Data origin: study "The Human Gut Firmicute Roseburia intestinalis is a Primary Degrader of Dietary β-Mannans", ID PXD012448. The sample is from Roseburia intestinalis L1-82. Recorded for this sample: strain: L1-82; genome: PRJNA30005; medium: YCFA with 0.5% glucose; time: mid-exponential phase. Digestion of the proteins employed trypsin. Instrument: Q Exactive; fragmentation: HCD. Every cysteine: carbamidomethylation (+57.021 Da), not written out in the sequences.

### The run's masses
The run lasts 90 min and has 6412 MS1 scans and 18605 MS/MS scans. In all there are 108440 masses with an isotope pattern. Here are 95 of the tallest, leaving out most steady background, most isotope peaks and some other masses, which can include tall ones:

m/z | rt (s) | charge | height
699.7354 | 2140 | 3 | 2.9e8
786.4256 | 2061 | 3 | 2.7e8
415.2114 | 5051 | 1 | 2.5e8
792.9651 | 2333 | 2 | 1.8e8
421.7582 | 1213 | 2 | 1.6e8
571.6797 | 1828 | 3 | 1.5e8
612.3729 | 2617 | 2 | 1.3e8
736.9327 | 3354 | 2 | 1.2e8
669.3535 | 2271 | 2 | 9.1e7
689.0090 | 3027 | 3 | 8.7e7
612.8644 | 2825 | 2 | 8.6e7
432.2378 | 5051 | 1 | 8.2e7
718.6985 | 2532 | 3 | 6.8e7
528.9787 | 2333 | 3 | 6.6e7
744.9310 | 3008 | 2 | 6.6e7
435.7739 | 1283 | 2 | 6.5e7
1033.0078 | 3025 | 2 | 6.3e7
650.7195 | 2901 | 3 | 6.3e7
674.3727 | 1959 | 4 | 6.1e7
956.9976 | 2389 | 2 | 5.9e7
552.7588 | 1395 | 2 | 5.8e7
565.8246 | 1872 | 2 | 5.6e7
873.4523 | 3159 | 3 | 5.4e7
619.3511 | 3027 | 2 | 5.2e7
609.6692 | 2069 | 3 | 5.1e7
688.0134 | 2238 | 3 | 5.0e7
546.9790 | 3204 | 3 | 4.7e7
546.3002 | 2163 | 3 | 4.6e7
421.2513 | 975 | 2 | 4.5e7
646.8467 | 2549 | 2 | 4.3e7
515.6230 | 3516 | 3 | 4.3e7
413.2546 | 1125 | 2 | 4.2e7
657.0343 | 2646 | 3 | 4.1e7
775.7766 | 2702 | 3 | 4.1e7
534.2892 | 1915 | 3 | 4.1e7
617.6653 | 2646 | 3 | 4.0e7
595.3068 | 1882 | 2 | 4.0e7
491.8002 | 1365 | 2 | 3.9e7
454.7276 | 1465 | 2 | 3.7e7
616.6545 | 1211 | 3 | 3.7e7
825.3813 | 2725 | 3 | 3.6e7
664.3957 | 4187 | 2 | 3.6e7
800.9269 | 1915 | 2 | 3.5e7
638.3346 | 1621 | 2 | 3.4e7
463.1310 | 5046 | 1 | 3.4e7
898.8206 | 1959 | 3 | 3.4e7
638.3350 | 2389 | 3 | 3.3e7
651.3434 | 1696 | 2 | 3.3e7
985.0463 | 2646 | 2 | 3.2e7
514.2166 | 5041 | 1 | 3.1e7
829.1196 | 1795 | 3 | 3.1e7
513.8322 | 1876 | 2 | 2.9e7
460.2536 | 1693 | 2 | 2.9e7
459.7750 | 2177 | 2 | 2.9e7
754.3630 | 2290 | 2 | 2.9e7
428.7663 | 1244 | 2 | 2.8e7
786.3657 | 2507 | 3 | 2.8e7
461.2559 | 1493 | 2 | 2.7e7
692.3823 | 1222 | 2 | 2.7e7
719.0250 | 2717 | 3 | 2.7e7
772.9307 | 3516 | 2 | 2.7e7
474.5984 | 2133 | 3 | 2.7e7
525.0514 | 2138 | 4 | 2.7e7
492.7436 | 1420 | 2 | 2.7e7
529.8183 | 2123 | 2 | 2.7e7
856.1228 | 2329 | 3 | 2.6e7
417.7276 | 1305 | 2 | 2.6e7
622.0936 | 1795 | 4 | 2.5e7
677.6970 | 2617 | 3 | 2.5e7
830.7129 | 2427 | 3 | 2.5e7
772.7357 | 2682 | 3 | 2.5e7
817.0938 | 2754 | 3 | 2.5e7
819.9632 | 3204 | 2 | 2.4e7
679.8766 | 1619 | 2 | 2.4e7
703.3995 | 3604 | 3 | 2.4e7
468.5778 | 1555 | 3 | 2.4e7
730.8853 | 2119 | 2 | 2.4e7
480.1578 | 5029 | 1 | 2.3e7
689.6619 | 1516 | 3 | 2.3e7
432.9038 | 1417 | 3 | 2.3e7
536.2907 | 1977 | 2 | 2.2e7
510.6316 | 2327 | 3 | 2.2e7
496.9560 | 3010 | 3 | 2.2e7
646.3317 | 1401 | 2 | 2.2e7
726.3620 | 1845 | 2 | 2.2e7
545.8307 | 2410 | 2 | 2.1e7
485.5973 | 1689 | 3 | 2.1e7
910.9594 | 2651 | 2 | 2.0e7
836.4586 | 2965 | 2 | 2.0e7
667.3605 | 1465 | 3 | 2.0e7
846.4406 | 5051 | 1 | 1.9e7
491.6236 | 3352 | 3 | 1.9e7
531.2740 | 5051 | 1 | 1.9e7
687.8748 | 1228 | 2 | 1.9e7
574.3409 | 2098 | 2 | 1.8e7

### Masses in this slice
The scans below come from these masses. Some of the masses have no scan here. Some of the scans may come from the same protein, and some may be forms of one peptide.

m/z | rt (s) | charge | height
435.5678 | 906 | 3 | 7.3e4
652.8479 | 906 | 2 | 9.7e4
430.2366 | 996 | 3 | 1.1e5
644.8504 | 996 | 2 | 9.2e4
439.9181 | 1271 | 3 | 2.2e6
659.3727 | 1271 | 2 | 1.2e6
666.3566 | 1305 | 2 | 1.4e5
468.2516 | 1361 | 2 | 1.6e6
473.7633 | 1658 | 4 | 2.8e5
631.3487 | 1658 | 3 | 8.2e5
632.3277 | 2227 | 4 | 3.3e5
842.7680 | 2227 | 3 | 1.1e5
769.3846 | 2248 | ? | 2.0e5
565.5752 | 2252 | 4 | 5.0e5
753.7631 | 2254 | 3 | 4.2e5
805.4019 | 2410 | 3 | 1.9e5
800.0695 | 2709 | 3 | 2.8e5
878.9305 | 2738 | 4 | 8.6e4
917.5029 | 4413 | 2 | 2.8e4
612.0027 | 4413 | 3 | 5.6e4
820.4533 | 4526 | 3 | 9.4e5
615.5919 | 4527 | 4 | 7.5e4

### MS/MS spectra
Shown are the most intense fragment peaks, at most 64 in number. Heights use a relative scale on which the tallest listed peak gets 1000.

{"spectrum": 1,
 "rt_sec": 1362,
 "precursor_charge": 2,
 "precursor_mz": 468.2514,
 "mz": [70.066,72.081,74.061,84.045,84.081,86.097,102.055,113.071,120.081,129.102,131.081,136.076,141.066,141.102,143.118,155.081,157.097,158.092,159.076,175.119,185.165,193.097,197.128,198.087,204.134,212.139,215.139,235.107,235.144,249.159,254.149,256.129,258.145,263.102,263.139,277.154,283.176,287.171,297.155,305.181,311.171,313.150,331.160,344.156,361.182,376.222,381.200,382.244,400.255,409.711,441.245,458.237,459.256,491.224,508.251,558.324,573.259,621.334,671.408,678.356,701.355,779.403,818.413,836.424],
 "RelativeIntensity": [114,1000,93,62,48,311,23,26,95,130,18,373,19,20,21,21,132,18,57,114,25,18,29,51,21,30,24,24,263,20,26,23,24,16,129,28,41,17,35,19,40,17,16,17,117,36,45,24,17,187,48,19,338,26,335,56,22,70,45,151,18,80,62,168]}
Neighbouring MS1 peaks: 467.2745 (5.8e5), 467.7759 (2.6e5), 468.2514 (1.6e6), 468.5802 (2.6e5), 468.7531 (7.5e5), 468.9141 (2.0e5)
Suggested sequence: VGTGIFGER (confidence 0.99)
From: Pyridoxal phosphate homeostasis protein (RIL182_01928, C7GEA9)
Assigned peaks:
ion	m/z
y1	175.119
y3	361.182
y4	508.251
y5	621.334
y5^2+	311.171
y6	678.356
y7	779.403
y8	836.424
b2	157.097
b3	258.145
y1-NH3	158.092
y3-NH3	344.156
y4-NH3	491.224
y7-H2O^2+	381.200
y8-H2O	818.413
y8-H2O^2+	409.711
b4-H2O	297.155
a2	129.102
GT-CO internal	131.081
GT-H2O internal	141.066
GT internal	159.076
imm V	72.081
imm T	74.061
imm E-H2O	84.045
imm L/I	86.097
imm E	102.055
imm F	120.081
Probable second peptide in the scan: VYLVPGTGK (2+, m/z 467.27): y2 204.134, b2 263.139, y3 305.181, b3 376.222, y5 459.256, y6 558.324, y7 671.408

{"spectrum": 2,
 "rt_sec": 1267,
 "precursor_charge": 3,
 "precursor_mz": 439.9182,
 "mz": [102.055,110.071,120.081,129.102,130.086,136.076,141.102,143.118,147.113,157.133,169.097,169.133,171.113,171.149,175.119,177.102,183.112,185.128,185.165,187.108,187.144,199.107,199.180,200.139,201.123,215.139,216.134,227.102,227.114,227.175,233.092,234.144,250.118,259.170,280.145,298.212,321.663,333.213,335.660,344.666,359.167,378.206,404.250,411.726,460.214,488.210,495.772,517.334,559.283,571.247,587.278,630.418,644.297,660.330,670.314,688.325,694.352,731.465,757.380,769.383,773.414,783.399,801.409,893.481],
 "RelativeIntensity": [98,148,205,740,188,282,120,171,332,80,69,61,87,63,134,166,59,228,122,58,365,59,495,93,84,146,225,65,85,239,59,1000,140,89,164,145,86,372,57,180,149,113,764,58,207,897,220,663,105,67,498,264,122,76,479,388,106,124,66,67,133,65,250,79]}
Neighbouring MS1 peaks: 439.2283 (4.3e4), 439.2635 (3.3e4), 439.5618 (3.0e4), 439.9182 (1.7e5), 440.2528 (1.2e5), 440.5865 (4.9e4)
Suggested sequence: SRDEVTLIAVSK (confidence 0.99)
From: Pyridoxal phosphate homeostasis protein (RIL182_01928, C7GEA9)
Assigned peaks:
ion	m/z
y1	147.113
y2	234.144
y3	333.213
y4	404.250
y5	517.334
y5^2+	259.170
y6	630.418
y7	731.465
b3	359.167
b4	488.210
b5	587.278
b6	688.325
b6^2+	344.666
b7	801.409
y1-H2O	129.102
y1-NH3	130.086
y2-H2O	216.134
b2-NH3	227.114
b6-H2O	670.314
b6-H2O^2+	335.660
b7-H2O	783.399
a4	460.214
a5	559.283
a6	660.330
a7	773.414
AV-CO internal	143.118
IA-CO internal	157.133
VS-H2O internal	169.097
AV internal	171.113
VT-H2O internal	183.112
IA internal	185.128
VS internal	187.108
TL-CO internal	187.144
LI-CO internal	199.180
VT internal	201.123
TL internal	215.139
LI internal	227.175
LIA internal	298.212
imm E	102.055

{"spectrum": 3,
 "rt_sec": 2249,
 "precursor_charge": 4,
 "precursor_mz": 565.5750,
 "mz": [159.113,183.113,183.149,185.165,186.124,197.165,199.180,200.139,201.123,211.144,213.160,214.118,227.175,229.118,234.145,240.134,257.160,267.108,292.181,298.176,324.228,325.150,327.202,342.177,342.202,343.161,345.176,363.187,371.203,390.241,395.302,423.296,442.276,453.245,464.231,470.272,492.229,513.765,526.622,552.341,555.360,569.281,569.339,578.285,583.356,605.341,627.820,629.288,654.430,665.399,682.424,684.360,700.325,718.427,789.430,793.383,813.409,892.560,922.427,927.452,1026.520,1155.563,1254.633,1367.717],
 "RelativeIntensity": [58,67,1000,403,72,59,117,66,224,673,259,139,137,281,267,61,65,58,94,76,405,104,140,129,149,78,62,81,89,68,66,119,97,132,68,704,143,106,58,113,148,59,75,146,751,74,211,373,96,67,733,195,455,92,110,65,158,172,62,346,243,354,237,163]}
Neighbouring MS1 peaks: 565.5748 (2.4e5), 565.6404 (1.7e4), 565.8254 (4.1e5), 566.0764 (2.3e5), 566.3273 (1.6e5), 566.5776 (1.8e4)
Suggested sequence: KQNVIVPILVEVNIAHEESK (confidence 0.99)
From: Pyridoxal phosphate homeostasis protein (RIL182_01928, C7GEA9)
Assigned peaks:
ion	m/z
y2	234.145
y3	363.187
y4	492.229
y5	629.288
y6	700.325
y7	813.409
y8	927.452
y8^2+	464.231
y9	1026.520
y9^2+	513.765
y10	1155.563
y10^2+	578.285
y11	1254.633
y11^2+	627.820
y12	1367.717
y12^2+	684.360
y14^2+	789.430
y14^3+	526.622
b2	257.160
b3	371.203
b4	470.272
b5	583.356
b5^2+	292.181
b6	682.424
b7^2+	390.241
b8	892.560
y3-H2O	345.176
y10-H2O^2+	569.281
b2-NH3	240.134
b4-NH3	453.245
b6-NH3	665.399
a4	442.276
a5	555.360
a6	654.430
PI-CO internal	183.149
VI-CO internal	185.165
NV-CO internal	186.124
IL-CO internal	199.180
VE-CO internal	201.123
PI internal	211.144
VI internal	213.160
NV internal	214.118
IL internal	227.175
VE internal	229.118
HE internal	267.108
PIL internal	324.228
EVN-H2O internal	325.150
NVI internal	327.202
QNV internal	342.177
LVE internal	342.202
EVN internal	343.161
IVPI internal	423.296
PILVE internal	552.341

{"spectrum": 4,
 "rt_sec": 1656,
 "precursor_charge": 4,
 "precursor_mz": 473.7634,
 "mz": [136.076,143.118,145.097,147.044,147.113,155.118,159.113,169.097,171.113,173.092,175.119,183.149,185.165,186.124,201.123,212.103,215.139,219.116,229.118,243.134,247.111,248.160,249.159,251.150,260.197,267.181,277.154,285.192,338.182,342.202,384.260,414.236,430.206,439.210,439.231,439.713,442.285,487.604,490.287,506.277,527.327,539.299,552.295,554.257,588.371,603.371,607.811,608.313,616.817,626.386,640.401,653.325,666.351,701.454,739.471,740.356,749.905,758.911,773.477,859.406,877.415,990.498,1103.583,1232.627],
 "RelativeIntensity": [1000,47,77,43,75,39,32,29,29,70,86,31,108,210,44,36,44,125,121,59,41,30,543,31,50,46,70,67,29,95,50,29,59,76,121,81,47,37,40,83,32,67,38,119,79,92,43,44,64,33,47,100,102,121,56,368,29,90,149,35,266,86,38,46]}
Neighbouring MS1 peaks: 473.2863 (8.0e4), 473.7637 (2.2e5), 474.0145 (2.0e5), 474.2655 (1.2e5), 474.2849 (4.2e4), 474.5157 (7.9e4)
Suggested sequence: YIVGKVELIHSVDTYR (confidence 0.99)
From: Pyridoxal phosphate homeostasis protein (RIL182_01928, C7GEA9)
Assigned peaks:
ion	m/z
y1	175.119
y2	338.182
y3	439.231
y4	554.257
y5	653.325
y6	740.356
y7	877.415
y7^2+	439.210
y8	990.498
y9	1103.583
y9^2+	552.295
y10	1232.627
y10^2+	616.817
y11^2+	666.351
y13^2+	758.911
y13^3+	506.277
y14^3+	539.299
b2	277.154
y7-H2O	859.406
y7-H2O^2+	430.206
y10-H2O^2+	607.811
y13-H2O^2+	749.905
a2	249.159
GK internal	186.124
VE-CO internal	201.123
EL-CO internal	215.139
VE internal	229.118
EL internal	243.134
IH internal	251.150
VGK internal	285.192
VEL internal	342.202
VGKV internal	384.260
GKVE internal	414.236
imm Y	136.076
y7^2+ iso1	439.713
y10-H2O^2+ iso1	608.313

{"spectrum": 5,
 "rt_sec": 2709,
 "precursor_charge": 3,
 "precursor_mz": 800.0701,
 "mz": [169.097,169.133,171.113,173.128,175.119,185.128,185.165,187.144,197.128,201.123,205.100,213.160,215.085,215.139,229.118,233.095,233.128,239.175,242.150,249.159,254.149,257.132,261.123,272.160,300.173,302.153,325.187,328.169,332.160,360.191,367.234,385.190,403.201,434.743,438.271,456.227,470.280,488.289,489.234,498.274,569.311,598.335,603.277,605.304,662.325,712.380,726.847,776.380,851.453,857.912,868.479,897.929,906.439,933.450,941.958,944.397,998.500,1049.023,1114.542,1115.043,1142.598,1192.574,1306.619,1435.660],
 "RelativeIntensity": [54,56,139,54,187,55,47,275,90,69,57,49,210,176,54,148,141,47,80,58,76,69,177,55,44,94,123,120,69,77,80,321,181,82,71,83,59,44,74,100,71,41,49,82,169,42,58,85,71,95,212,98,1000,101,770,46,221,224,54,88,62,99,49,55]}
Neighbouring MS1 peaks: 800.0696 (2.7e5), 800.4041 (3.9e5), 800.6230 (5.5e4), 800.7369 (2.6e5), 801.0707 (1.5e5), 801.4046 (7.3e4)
Suggested sequence: GLMTIAPYVENPEDNRLYFR (confidence 0.99)
From: Pyridoxal phosphate homeostasis protein (RIL182_01928, C7GEA9)
Assigned peaks:
ion	m/z
y1	175.119
y4	598.335
y6	868.479
y6^2+	434.743
y9^2+	605.304
y10^2+	662.325
y11^2+	726.847
y12^2+	776.380
y13^2+	857.912
y14^2+	906.439
y15^2+	941.958
y16^2+	998.500
y17^2+	1049.023
y18^2+	1114.542
b2	171.113
b3	302.153
b4	403.201
y6-NH3	851.453
y9-NH3	1192.574
y10-NH3	1306.619
y11-NH3	1435.660
y14-NH3^2+	897.929
y15-NH3^2+	933.450
b4-H2O	385.190
b5-H2O	498.274
b6-H2O	569.311
AP internal	169.097
IA internal	185.128
TI-CO internal	187.144
TI-H2O internal	197.128
VE-CO internal	201.123
MT-CO internal	205.100
MT-H2O internal	215.085
TI internal	215.139
VE internal	229.118
MT internal	233.095
PY-CO internal	233.128
PY internal	261.123
APY internal	332.160
PYV internal	360.191
PYVE internal	489.234
PYVEN internal	603.277
y18^2+ iso1	1115.043

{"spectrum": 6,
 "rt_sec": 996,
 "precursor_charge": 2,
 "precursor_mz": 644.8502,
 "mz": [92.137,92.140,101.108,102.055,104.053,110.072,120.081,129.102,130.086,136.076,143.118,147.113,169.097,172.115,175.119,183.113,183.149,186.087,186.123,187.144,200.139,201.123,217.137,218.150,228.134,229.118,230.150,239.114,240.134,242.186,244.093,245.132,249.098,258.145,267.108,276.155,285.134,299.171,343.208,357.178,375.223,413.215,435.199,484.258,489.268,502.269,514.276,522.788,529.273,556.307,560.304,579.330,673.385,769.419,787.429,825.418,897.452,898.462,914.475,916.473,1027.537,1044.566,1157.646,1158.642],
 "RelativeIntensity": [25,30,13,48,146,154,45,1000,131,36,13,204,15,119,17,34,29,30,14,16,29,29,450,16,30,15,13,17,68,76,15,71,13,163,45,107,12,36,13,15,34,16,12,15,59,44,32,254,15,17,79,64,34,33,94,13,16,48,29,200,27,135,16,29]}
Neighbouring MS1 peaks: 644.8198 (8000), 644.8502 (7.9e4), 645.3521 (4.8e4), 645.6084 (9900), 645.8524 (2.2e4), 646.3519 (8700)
Suggested sequence: MLKENLANVEK (confidence 0.99)
From: Pyridoxal phosphate homeostasis protein (RIL182_01928, C7GEA9)
Assigned peaks:
ion	m/z
y1	147.113
y2	276.155
y3	375.223
y4	489.268
y5	560.304
y6	673.385
y7	787.429
y8	916.473
y9	1044.566
y9^2+	522.788
y10	1157.646
y10^2+	579.330
b2	245.132
b4	502.269
b8	914.475
y1-H2O	129.102
y1-NH3	130.086
y2-H2O	258.145
y7-H2O	769.419
y8-H2O	898.462
y9-NH3	1027.537
y9-NH3^2+	514.276
b4-H2O	484.258
b8-NH3	897.452
a2	217.137
AN internal	186.087
NL-CO internal	200.139
VE-CO internal	201.123
NL internal	228.134
VE internal	229.118
LK internal	242.186
EN internal	244.093
NLA internal	299.171
ENL internal	357.178
NLAN internal	413.215
imm K	101.108
imm E	102.055
imm M	104.053

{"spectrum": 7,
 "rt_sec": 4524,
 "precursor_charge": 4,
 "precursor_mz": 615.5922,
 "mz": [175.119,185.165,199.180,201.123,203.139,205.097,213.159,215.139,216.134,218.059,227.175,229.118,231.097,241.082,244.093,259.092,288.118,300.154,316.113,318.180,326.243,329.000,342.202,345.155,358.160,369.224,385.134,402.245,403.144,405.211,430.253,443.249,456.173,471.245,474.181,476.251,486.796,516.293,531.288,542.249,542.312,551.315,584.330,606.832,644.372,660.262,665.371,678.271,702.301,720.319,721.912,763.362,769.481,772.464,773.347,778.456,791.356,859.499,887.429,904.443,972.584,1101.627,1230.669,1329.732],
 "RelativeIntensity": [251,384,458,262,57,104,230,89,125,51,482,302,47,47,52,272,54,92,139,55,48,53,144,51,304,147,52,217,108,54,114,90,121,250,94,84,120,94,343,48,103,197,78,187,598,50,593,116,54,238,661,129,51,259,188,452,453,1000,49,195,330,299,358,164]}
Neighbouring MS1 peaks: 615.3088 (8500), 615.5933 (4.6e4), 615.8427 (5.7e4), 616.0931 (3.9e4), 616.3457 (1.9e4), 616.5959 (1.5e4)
Suggested sequence: FGISAEDAILLVEEISKLENIR (confidence 0.99)
From: Pyridoxal phosphate homeostasis protein (RIL182_01928, C7GEA9)
Assigned peaks:
ion	m/z
y1	175.119
y3	402.245
y4	531.288
y5	644.372
y6	772.464
y7	859.499
y7^2+	430.253
y8	972.584
y8^2+	486.796
y9	1101.627
y9^2+	551.315
y10	1230.669
y11	1329.732
y11^2+	665.371
y12^2+	721.912
y13^2+	778.456
b2	205.097
b3	318.180
b4	405.211
b5	476.251
b7	720.319
b8	791.356
b9	904.443
y9-H2O^2+	542.312
y10-H2O^2+	606.832
b8-H2O	773.347
a8	763.362
LV-CO internal	185.165
IL-CO internal	199.180
IS internal	201.123
LV internal	213.159
SK internal	216.134
IL internal	227.175
VE internal	229.118
EE-CO internal	231.097
EE-H2O internal	241.082
EN internal	244.093
EE internal	259.092
SAE internal	288.118
DAI internal	300.154
AED internal	316.113
LLV internal	326.243
LVE internal	342.202
VEE internal	358.160
SAED internal	403.144
LVEE internal	471.245

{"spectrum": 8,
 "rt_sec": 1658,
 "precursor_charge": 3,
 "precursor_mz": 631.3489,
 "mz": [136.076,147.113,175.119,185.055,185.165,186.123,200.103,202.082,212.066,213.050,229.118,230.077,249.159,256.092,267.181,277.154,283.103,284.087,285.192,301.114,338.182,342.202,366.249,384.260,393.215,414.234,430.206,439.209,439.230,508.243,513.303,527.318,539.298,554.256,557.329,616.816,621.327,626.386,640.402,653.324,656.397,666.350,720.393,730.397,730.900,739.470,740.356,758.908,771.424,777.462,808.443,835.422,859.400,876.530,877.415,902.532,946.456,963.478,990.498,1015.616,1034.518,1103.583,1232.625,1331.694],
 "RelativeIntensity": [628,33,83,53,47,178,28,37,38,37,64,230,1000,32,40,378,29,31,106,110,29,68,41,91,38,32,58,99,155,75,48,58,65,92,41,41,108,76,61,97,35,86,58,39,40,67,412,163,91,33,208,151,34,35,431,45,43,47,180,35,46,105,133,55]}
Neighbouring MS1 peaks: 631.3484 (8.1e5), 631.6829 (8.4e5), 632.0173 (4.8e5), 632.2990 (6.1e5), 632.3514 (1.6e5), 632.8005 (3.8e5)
The same neutral mass as scan 4, at another charge and at about the same time. Recurring here: that scan's y7^2+, y8, y9, y10, y10^2+, y11^2+, y13^2+ and y14^3+.
Suggested sequence: YIVGKVELIHSVDTYR (confidence 0.99)
From: Pyridoxal phosphate homeostasis protein (RIL182_01928, C7GEA9)
Assigned peaks:
ion	m/z
y1	175.119
y2	338.182
y3	439.230
y4	554.256
y5	653.324
y6	740.356
y7	877.415
y7^2+	439.209
y8	990.498
y9	1103.583
y10	1232.625
y10^2+	616.816
y11	1331.694
y11^2+	666.350
y12^2+	730.397
y13^2+	758.908
y14^2+	808.443
y14^3+	539.298
b2	277.154
b8	902.532
b9	1015.616
y7-H2O	859.400
y7-H2O^2+	430.206
a2	249.159
GK internal	186.123
VE internal	229.118
VGK internal	285.192
VEL internal	342.202
VGKV internal	384.260
GKVE internal	414.234
imm Y	136.076
y12^2+ iso1	730.900
Probable second peptide in the scan: DNAQDVLDM[Oxidation]VK (2+, m/z 632.30): y1 147.113, b2 230.077, b3 301.114, y3 393.215, y4 508.243, y5 621.327, y6 720.393, y7 835.422, y8 963.478, y9 1034.518

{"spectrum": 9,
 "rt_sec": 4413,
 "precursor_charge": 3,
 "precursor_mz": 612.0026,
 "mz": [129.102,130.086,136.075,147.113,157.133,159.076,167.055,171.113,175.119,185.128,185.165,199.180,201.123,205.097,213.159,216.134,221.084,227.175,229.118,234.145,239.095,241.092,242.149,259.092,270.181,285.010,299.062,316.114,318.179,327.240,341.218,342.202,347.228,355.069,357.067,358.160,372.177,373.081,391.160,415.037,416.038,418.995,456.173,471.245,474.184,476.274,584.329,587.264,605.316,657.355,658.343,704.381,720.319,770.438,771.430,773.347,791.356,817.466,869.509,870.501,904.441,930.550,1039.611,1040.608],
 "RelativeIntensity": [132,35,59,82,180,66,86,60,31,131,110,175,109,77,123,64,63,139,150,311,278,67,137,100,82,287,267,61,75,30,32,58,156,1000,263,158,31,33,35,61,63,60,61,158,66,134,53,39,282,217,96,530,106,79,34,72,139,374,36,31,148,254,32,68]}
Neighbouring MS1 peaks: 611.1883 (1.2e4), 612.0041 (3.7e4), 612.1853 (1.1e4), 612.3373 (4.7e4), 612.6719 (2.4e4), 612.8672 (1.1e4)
Relative to scan 7, the neutral mass is about 625.35 Da lighter. The peaks in common include scan 7's b2, b3, b7, b8 and b9. Moved by the same mass: that scan's y6 to 147.113 (y1 here), y7 to 234.145 (y2 here), y8 to 347.228 (y3 here), y9 to 476.274 (y4 here), y10 to 605.316 (y5 here).
Suggested sequence: FGISAEDAILLVEEISK (confidence 0.99)
From: Pyridoxal phosphate homeostasis protein (RIL182_01928, C7GEA9)
Assigned peaks:
ion	m/z
y1	147.113
y2	234.145
y3	347.228
y4	476.274
y5	605.316
y6	704.381
y7	817.466
y8	930.550
b2	205.097
b3	318.179
b7	720.319
b8	791.356
b9	904.441
y1-H2O	129.102
y1-NH3	130.086
y2-H2O	216.134
b8-H2O	773.347
AED internal	316.114
LVE internal	342.202
VEE internal	358.160
EEI internal	372.177
LVEE internal	471.245

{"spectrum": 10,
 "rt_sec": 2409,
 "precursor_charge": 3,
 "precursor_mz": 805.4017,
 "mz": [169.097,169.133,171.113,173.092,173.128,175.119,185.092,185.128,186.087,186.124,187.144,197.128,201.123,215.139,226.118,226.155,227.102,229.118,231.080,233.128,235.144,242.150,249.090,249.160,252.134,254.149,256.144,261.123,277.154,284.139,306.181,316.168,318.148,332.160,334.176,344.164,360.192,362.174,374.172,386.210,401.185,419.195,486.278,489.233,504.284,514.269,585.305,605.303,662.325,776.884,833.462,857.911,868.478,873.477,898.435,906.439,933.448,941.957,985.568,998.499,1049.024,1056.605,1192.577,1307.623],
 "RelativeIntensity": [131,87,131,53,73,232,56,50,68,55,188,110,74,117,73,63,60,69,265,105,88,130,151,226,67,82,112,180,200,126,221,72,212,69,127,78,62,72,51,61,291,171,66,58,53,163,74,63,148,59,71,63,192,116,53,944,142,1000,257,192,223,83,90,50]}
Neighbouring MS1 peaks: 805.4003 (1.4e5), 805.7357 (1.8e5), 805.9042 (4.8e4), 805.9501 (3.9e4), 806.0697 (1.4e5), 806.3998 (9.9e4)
Compared with scan 5, this peptide measures about 15.99 Da heavier. Recurring here: that scan's y6, y9^2+, y10^2+, y13^2+, y14^2+, y15^2+, y16^2+ and y17^2+. Shifted by that mass: scan 5's b3 to 318.148, b4 to 419.195.
Suggested sequence: GLM[Oxidation]TIAPYVENPEDNRLYFR (confidence 0.99)
From: Pyridoxal phosphate homeostasis protein (RIL182_01928, C7GEA9)
Assigned peaks:
ion	m/z
y1	175.119
y6	868.478
y9^2+	605.303
y10^2+	662.325
y13^2+	857.911
y14^2+	906.439
y15^2+	941.957
y16^2+	998.499
y17^2+	1049.024
b2	171.113
b3	318.148
b4	419.195
y9-NH3	1192.577
y15-NH3^2+	933.448
b3-CH4SO	254.149
b4-H2O	401.185
b5-H2O	514.269
b6-H2O	585.305
AP internal	169.097
IA internal	185.128
TI-CO internal	187.144
TI-H2O internal	197.128
VE-CO internal	201.123
TI internal	215.139
PE internal	227.102
VE internal	229.118
M[Oxidation]T-H2O internal	231.080
PY-CO internal	233.128
M[Oxidation]T internal	249.090
LY-CO internal	249.160
PY internal	261.123
LY internal	277.154
APY internal	332.160
LM[Oxidation]T-H2O internal	344.164
PYV internal	360.192
LM[Oxidation]T internal	362.174
PYVE internal	489.233

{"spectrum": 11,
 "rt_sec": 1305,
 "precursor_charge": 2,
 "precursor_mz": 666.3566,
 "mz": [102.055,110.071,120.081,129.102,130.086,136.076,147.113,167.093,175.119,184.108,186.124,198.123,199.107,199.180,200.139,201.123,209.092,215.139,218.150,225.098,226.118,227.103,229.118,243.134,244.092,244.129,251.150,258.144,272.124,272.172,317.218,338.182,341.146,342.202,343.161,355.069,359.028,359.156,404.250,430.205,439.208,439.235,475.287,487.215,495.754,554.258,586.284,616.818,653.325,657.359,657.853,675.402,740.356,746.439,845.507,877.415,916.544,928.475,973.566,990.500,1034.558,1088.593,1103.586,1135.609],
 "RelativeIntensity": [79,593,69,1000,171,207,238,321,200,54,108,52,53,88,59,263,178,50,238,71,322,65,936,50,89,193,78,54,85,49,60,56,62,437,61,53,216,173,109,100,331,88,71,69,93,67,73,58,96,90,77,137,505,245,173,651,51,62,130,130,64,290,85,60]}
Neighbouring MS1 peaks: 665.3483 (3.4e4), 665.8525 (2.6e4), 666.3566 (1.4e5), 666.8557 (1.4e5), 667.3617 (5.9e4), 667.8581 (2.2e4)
Against scan 4, the neutral mass is about 560.33 Da lighter. The peaks in common include scan 4's y4, y5, y6, y7, y7^2+, y8, y9 and y10^2+.
Suggested sequence: VELIHSVDTYR (confidence 0.99)
From: Pyridoxal phosphate homeostasis protein (RIL182_01928, C7GEA9)
Assigned peaks:
ion	m/z
y1	175.119
y2	338.182
y4	554.258
y5	653.325
y6	740.356
y7	877.415
y7^2+	439.208
y8	990.500
y8^2+	495.754
y9	1103.586
y10^2+	616.818
b2	229.118
b3	342.202
y7-H2O^2+	430.205
a2	201.123
EL-CO internal	215.139
HS internal	225.098
EL internal	243.134
IH internal	251.150
imm E	102.055
imm H	110.071
imm Y	136.076

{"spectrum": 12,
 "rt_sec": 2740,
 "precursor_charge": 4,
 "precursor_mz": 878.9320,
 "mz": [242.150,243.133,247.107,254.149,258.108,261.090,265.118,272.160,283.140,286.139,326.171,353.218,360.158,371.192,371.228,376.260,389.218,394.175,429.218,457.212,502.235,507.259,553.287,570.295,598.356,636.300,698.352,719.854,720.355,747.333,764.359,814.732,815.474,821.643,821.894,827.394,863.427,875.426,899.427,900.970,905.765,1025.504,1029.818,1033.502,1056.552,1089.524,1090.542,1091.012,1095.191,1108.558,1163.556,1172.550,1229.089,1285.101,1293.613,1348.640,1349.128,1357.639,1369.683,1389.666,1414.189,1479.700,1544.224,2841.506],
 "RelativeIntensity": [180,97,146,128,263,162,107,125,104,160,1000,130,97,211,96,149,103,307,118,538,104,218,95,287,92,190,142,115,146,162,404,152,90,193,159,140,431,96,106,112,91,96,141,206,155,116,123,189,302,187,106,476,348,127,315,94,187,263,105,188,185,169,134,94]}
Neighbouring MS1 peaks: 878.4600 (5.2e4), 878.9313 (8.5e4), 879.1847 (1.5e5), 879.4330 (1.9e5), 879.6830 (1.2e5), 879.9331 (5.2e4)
Suggested sequence: TKPVEMLQEIYDENIRDFGENKVQELCSK (confidence 0.99)
From: Pyridoxal phosphate homeostasis protein (RIL182_01928, C7GEA9)
Assigned peaks:
ion	m/z
y3	394.175
y4	507.259
y5	636.300
y6	764.359
y7	863.427
y9^2+	553.287
y12^2+	719.854
y17^2+	1033.502
y18^2+	1091.012
y19^2+	1172.550
y20^2+	1229.089
y21^2+	1293.613
y22^2+	1357.639
y23^2+	1414.189
y24^2+	1479.700
y25^2+	1544.224
y25^3+	1029.818
y27^3+	1095.191
y27^4+	821.643
y6-NH3	747.333
y21-NH3^2+	1285.101
y22-H2O^2+	1348.640
y22-NH3^2+	1349.128
LQ internal	242.150
EI internal	243.133
QE internal	258.108
EM internal	261.090
PVE internal	326.171
VEM internal	360.158
LQE internal	371.192
PVEM internal	457.212
EMLQ internal	502.235
PVEML internal	570.295
PVEMLQ internal	698.352
y12^2+ iso1	720.355
y27^4+ iso1	821.894

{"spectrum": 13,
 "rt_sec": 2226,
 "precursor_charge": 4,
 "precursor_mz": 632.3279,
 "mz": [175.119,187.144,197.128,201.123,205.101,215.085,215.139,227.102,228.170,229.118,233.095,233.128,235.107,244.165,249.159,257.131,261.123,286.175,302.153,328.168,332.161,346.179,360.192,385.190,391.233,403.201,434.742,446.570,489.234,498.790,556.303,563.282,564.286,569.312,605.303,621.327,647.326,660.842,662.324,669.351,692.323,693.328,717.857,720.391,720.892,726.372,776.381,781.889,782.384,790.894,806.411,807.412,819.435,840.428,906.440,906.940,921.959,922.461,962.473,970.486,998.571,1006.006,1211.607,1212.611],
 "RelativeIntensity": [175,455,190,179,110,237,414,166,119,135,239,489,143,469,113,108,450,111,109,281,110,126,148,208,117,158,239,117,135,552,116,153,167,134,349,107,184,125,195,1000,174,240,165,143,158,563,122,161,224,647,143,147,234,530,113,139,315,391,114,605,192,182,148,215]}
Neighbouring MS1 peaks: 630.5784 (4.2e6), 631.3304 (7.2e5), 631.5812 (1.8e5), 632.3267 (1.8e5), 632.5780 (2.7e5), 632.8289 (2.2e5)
Relative to scan 5, this peptide measures about 128.09 Da heavier. Shared peaks include scan 5's b3 and b4. Moved by the same mass, divided by the ion's charge: scan 5's y6^2+ to 498.790 (y7^2+ here), y9^2+ to 669.351 (y10^2+ here), y10^2+ to 726.372 (y11^2+ here), y11^2+ to 790.894 (y12^2+ here), y12^2+ to 840.428 (y13^2+ here).
Suggested sequence: GLMTIAPYVENPEDNRLYFRK (confidence 0.99)
From: Pyridoxal phosphate homeostasis protein (RIL182_01928, C7GEA9)
Assigned peaks:
ion	m/z
y7^2+	498.790
y8^2+	556.303
y10^2+	669.351
y10^3+	446.570
y11^2+	726.372
y12^2+	790.894
y13^2+	840.428
y14^2+	921.959
y15^2+	970.486
y15^3+	647.326
y16^2+	1006.006
b3	302.153
b4	403.201
y10-NH3^2+	660.842
y11-NH3^2+	717.857
y12-H2O^2+	781.889
y12-NH3^2+	782.384
b4-H2O	385.190
b6-H2O	569.312
TI-CO internal	187.144
TI-H2O internal	197.128
VE-CO internal	201.123
MT-CO internal	205.101
MT-H2O internal	215.085
TI internal	215.139
PE internal	227.102
VE internal	229.118
MT internal	233.095
PY-CO internal	233.128
PY internal	261.123
TIA internal	286.175
LMT-H2O internal	328.168
APY internal	332.161
LMT internal	346.179
PYV internal	360.192
PYVE internal	489.234
y14^2+ iso1	922.461

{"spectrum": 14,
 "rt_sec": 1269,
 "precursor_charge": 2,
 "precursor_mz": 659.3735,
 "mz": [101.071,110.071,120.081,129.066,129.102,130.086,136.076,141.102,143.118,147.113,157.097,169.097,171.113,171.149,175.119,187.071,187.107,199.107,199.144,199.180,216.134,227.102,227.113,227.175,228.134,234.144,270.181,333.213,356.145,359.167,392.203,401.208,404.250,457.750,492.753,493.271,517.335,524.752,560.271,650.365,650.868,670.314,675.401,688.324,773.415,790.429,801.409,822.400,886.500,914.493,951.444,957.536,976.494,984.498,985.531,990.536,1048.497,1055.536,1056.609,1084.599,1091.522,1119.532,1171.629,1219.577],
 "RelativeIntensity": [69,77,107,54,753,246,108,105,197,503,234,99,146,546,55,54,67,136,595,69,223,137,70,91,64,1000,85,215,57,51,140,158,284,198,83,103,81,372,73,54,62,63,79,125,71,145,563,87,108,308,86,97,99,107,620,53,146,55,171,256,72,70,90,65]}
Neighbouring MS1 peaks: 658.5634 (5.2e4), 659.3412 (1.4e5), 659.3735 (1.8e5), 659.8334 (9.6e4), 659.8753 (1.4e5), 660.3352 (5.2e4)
The same neutral mass as scan 2, at another charge and at about the same time. Shared peaks include that scan's b3, b6, b7, y1, y2, y3, y4 and y5.
Suggested sequence: SRDEVTLIAVSK (confidence 0.99)
From: Pyridoxal phosphate homeostasis protein (RIL182_01928, C7GEA9)
Assigned peaks:
ion	m/z
y1	147.113
y2	234.144
y3	333.213
y4	404.250
y5	517.335
b3	359.167
b6	688.324
b7	801.409
b7^2+	401.208
b8	914.493
b8^2+	457.750
b9	985.531
b9^2+	493.271
b10	1084.599
b11	1171.629
y1-H2O	129.102
y1-NH3	130.086
y2-H2O	216.134
b2-NH3	227.113
b6-H2O	670.314
b7-H2O^2+	392.203
a7	773.415
a8	886.500
a9	957.536
a10	1056.609
prec-H2O^2+	650.365
AV-CO internal	143.118
VS-H2O internal	169.097
AV internal	171.113
VS internal	187.107
LI-CO internal	199.180
LI internal	227.175
prec-H2O^2+ iso1	650.868
Probable second peptide in the scan: VGADGEDGTLGLSK (2+, m/z 659.83): b2 157.097, b3 228.134, y7 675.401, y8 790.429, y10 976.494, y11 1091.522, y13 1219.577

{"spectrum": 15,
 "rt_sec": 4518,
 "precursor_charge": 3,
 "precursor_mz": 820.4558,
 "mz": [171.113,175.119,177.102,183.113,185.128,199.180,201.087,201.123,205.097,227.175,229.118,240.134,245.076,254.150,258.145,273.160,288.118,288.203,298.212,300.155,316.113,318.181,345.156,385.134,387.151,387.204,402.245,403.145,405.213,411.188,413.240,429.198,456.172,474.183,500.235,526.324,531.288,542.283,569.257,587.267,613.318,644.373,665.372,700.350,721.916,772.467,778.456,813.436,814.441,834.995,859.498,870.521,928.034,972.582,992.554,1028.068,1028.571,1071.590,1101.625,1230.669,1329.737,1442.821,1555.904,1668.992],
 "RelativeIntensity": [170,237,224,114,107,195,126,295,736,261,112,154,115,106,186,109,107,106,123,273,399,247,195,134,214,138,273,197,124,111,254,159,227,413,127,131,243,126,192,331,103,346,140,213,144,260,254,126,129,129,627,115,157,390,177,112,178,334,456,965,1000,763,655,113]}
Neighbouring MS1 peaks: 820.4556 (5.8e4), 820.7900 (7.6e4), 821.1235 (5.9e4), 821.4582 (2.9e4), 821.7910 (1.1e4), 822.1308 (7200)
Same neutral mass as scan 7, in a different charge state and at about the same time. Recurring here: scan 7's y7, y8, y9, y10, y11, y11^2+, y12^2+ and y13^2+.
Suggested sequence: FGISAEDAILLVEEISKLENIR (confidence 0.99)
From: Pyridoxal phosphate homeostasis protein (RIL182_01928, C7GEA9)
Assigned peaks:
ion	m/z
y1	175.119
y2	288.203
y3	402.245
y4	531.288
y5	644.373
y6	772.467
y7	859.498
y8	972.582
y9	1101.625
y10	1230.669
y11	1329.737
y11^2+	665.372
y12	1442.821
y12^2+	721.916
y13	1555.904
y13^2+	778.456
y14	1668.992
y14^2+	834.995
y15^2+	870.521
y16^2+	928.034
y17^2+	992.554
y18^2+	1028.068
y19^2+	1071.590
b2	205.097
b3	318.181
b4	405.213
b4-H2O	387.204
a2	177.102
prec-H2O^3+	814.441
GI internal	171.113
IS-H2O internal	183.113
AI internal	185.128
IL-CO internal	199.180
AE internal	201.087
IS internal	201.123
IL internal	227.175
VE internal	229.118
GIS-H2O internal	240.134
ED internal	245.076
GIS internal	258.145
SAE internal	288.118
AIL internal	298.212
DAI internal	300.155
AED internal	316.113
AEDA internal	387.151
SAED internal	403.145
DAIL internal	413.240
EDAI internal	429.198
y18^2+ iso1	1028.571

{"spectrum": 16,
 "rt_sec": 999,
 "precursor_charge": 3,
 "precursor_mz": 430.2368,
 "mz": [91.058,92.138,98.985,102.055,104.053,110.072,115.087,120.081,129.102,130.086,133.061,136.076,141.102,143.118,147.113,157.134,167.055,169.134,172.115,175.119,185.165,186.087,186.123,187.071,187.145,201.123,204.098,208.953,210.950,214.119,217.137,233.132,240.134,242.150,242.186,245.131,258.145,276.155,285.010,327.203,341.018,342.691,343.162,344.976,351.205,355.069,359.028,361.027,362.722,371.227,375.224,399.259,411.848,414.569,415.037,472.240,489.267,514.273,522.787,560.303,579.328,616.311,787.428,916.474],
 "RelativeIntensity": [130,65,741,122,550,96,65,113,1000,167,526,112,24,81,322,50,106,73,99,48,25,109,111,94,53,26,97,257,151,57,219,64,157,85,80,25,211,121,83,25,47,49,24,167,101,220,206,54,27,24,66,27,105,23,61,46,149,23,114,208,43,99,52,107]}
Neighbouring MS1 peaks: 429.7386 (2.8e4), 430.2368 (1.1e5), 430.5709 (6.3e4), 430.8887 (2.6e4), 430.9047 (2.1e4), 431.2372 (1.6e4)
Same neutral mass as scan 6, at another charge and at about the same time. Shared peaks include that scan's y2, y3, y4, y5, y7, y8, y9^2+ and y10^2+.
Suggested sequence: MLKENLANVEK (confidence 0.99)
From: Pyridoxal phosphate homeostasis protein (RIL182_01928, C7GEA9)
Assigned peaks:
ion	m/z
y1	147.113
y2	276.155
y3	375.224
y4	489.267
y5	560.303
y7	787.428
y8	916.474
y9^2+	522.787
y10^2+	579.328
b2	245.131
b5	616.311
y1-H2O	129.102
y1-NH3	130.086
y2-H2O	258.145
y4-NH3	472.240
y9-NH3^2+	514.273
a2	217.137
NVE internal	343.162
LKE internal	371.227
imm E	102.055
imm M	104.053

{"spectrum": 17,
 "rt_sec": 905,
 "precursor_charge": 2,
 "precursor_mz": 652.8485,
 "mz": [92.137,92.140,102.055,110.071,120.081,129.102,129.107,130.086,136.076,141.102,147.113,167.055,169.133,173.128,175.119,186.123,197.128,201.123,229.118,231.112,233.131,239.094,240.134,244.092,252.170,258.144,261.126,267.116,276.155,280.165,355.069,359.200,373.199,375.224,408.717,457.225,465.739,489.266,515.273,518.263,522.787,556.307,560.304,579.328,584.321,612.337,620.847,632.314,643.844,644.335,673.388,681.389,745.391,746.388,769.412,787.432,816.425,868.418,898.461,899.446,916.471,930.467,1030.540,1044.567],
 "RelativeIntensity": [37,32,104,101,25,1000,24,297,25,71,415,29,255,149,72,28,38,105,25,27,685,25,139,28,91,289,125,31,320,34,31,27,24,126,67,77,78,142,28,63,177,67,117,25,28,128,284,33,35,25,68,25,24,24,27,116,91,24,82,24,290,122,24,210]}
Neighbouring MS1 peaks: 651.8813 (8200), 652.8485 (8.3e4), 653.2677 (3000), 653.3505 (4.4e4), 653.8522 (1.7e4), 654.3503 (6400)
Against scan 16, this peptide measures about 15.99 Da heavier. Shared peaks include that scan's y2, y3, y4, y5, y7, y8, y9^2+ and y10^2+. Shifted by that mass: scan 16's b2 to 261.126.
Suggested sequence: M[Oxidation]LKENLANVEK (confidence 0.99)
From: Pyridoxal phosphate homeostasis protein (RIL182_01928, C7GEA9)
Assigned peaks:
ion	m/z
y1	147.113
y2	276.155
y3	375.224
y4	489.266
y5	560.304
y6	673.388
y7	787.432
y8	916.471
y9	1044.567
y9^2+	522.787
y10^2+	579.328
b2	261.126
b4	518.263
b6	745.391
b6^2+	373.199
b7	816.425
b7^2+	408.717
b8	930.467
b8^2+	465.739
b9^2+	515.273
y1-H2O	129.102
y1-NH3	130.086
y2-H2O	258.144
y7-H2O	769.412
y8-H2O	898.461
y8-NH3	899.446
b2-CH4SO	197.128
b6-CH4SO	681.389
b8-NH3^2+	457.225
a2	233.131
prec-CH4SO^2+	620.847
prec-H2O^2+	643.844
prec-NH3^2+	644.335
VE-CO internal	201.123
VE internal	229.118
EN internal	244.092
imm E	102.055

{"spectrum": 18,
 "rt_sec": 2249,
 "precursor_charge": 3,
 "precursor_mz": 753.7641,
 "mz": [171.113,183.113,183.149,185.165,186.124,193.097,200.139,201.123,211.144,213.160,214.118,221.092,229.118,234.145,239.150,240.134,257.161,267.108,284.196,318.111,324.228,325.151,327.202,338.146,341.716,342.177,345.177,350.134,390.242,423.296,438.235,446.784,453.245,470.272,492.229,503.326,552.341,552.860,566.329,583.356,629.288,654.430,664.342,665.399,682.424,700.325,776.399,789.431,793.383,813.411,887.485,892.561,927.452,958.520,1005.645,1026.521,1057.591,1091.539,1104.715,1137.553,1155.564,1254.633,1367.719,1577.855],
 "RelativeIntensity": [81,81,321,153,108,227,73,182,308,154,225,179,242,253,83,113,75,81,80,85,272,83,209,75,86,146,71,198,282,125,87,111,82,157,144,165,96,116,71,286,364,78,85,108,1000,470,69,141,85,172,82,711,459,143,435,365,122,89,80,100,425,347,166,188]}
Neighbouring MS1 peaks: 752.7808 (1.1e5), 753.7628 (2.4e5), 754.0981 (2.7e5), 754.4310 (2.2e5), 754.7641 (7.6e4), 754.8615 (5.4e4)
Same neutral mass as scan 3, at another charge and at about the same time. The peaks in common include that scan's y6, y7, y8, y9, y10, y11, y12 and y14^2+.
Suggested sequence: KQNVIVPILVEVNIAHEESK (confidence 0.99)
From: Pyridoxal phosphate homeostasis protein (RIL182_01928, C7GEA9)
Assigned peaks:
ion	m/z
y2	234.145
y4	492.229
y5	629.288
y6	700.325
y7	813.411
y8	927.452
y9	1026.521
y10	1155.564
y11	1254.633
y12	1367.719
y14	1577.855
y14^2+	789.431
b2	257.161
b4	470.272
b5	583.356
b6	682.424
b6^2+	341.716
b7^2+	390.242
b8	892.561
b8^2+	446.784
b9	1005.645
b9^2+	503.326
b10	1104.715
b10^2+	552.860
y3-H2O	345.177
y10-H2O	1137.553
b2-H2O	239.150
b2-NH3	240.134
b4-NH3	453.245
b5-NH3	566.329
b6-NH3	665.399
a6	654.430
PI-CO internal	183.149
VI-CO internal	185.165
NV-CO internal	186.124
VE-CO internal	201.123
PI internal	211.144
VI internal	213.160
NV internal	214.118
VE internal	229.118
HE internal	267.108
PIL internal	324.228
NVI internal	327.202
AHE internal	338.146
QNV internal	342.177
IVPI internal	423.296
PILVE internal	552.341

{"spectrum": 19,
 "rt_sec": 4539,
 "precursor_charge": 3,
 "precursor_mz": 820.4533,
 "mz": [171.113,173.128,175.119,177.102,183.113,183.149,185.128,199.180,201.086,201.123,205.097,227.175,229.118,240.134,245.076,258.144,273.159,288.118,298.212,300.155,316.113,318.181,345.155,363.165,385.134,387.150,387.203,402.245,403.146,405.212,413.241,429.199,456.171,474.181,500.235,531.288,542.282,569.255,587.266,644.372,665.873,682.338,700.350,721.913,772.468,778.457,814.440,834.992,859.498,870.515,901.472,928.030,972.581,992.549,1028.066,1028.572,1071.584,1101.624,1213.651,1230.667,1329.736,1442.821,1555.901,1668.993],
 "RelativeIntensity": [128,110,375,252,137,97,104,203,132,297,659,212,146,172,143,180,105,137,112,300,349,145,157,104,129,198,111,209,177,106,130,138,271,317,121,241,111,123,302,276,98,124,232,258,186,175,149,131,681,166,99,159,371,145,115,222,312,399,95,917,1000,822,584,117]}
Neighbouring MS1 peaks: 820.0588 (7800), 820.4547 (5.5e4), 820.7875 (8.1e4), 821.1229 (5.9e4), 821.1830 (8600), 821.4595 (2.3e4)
The same neutral mass as scan 7, in a different charge state and at about the same time. Shared peaks include scan 7's y6, y7, y8, y9, y10, y11, y12^2+ and y13^2+.
Suggested sequence: FGISAEDAILLVEEISKLENIR (confidence 0.99)
From: Pyridoxal phosphate homeostasis protein (RIL182_01928, C7GEA9)
Assigned peaks:
ion	m/z
y1	175.119
y3	402.245
y4	531.288
y5	644.372
y6	772.468
y7	859.498
y8	972.581
y9	1101.624
y10	1230.667
y11	1329.736
y12	1442.821
y12^2+	721.913
y13	1555.901
y13^2+	778.457
y14	1668.993
y14^2+	834.992
y15^2+	870.515
y16^2+	928.030
y17^2+	992.549
y18^2+	1028.066
y19^2+	1071.584
b2	205.097
b3	318.181
b4	405.212
y10-NH3	1213.651
b4-H2O	387.203
a2	177.102
prec-H2O^3+	814.440
GI internal	171.113
IS-CO internal	173.128
IS-H2O internal	183.113
AI internal	185.128
IL-CO internal	199.180
AE internal	201.086
IS internal	201.123
IL internal	227.175
VE internal	229.118
GIS-H2O internal	240.134
ED internal	245.076
GIS internal	258.144
SAE internal	288.118
AIL internal	298.212
DAI internal	300.155
AED internal	316.113
AEDA internal	387.150
SAED internal	403.146
DAIL internal	413.241
EDAI internal	429.199
y18^2+ iso1	1028.572

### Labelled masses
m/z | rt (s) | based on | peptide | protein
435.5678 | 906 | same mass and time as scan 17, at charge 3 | M[Oxidation]LKENLANVEK | Pyridoxal phosphate homeostasis protein (C7GEA9)
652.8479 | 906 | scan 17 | M[Oxidation]LKENLANVEK | Pyridoxal phosphate homeostasis protein (C7GEA9)
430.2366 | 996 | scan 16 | MLKENLANVEK | Pyridoxal phosphate homeostasis protein (C7GEA9)
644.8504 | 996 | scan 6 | MLKENLANVEK | Pyridoxal phosphate homeostasis protein (C7GEA9)
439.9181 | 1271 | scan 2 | SRDEVTLIAVSK | Pyridoxal phosphate homeostasis protein (C7GEA9)
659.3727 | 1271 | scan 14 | SRDEVTLIAVSK | Pyridoxal phosphate homeostasis protein (C7GEA9)
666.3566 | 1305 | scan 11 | VELIHSVDTYR | Pyridoxal phosphate homeostasis protein (C7GEA9)
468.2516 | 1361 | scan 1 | VGTGIFGER | Pyridoxal phosphate homeostasis protein (C7GEA9)
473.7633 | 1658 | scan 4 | YIVGKVELIHSVDTYR | Pyridoxal phosphate homeostasis protein (C7GEA9)
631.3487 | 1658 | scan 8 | YIVGKVELIHSVDTYR | Pyridoxal phosphate homeostasis protein (C7GEA9)
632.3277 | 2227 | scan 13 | GLMTIAPYVENPEDNRLYFRK | Pyridoxal phosphate homeostasis protein (C7GEA9)
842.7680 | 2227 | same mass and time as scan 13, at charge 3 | GLMTIAPYVENPEDNRLYFRK | Pyridoxal phosphate homeostasis protein (C7GEA9)
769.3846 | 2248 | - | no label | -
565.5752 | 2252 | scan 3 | KQNVIVPILVEVNIAHEESK | Pyridoxal phosphate homeostasis protein (C7GEA9)
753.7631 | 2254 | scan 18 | KQNVIVPILVEVNIAHEESK | Pyridoxal phosphate homeostasis protein (C7GEA9)
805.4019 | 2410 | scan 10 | GLM[Oxidation]TIAPYVENPEDNRLYFR | Pyridoxal phosphate homeostasis protein (C7GEA9)
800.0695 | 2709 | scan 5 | GLMTIAPYVENPEDNRLYFR | Pyridoxal phosphate homeostasis protein (C7GEA9)
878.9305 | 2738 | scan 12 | TKPVEMLQEIYDENIRDFGENKVQELCSK | Pyridoxal phosphate homeostasis protein (C7GEA9)
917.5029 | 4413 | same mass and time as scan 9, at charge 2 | FGISAEDAILLVEEISK | Pyridoxal phosphate homeostasis protein (C7GEA9)
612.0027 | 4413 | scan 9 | FGISAEDAILLVEEISK | Pyridoxal phosphate homeostasis protein (C7GEA9)
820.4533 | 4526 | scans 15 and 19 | FGISAEDAILLVEEISKLENIR | Pyridoxal phosphate homeostasis protein (C7GEA9)
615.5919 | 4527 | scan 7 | FGISAEDAILLVEEISKLENIR | Pyridoxal phosphate homeostasis protein (C7GEA9)

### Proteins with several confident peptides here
- Scans 1, 2, 3, 4, 5, 6, 7, 8, 9, 10, 11, 12, 13, 14, 15, 16, 17, 18 and 19: 11 peptides of Pyridoxal phosphate homeostasis protein (RIL182_01928, C7GEA9). These scans cover residues 1-11, 23-63, 86-101, 112-153, 156-176 and 218-226 of its 231 residues.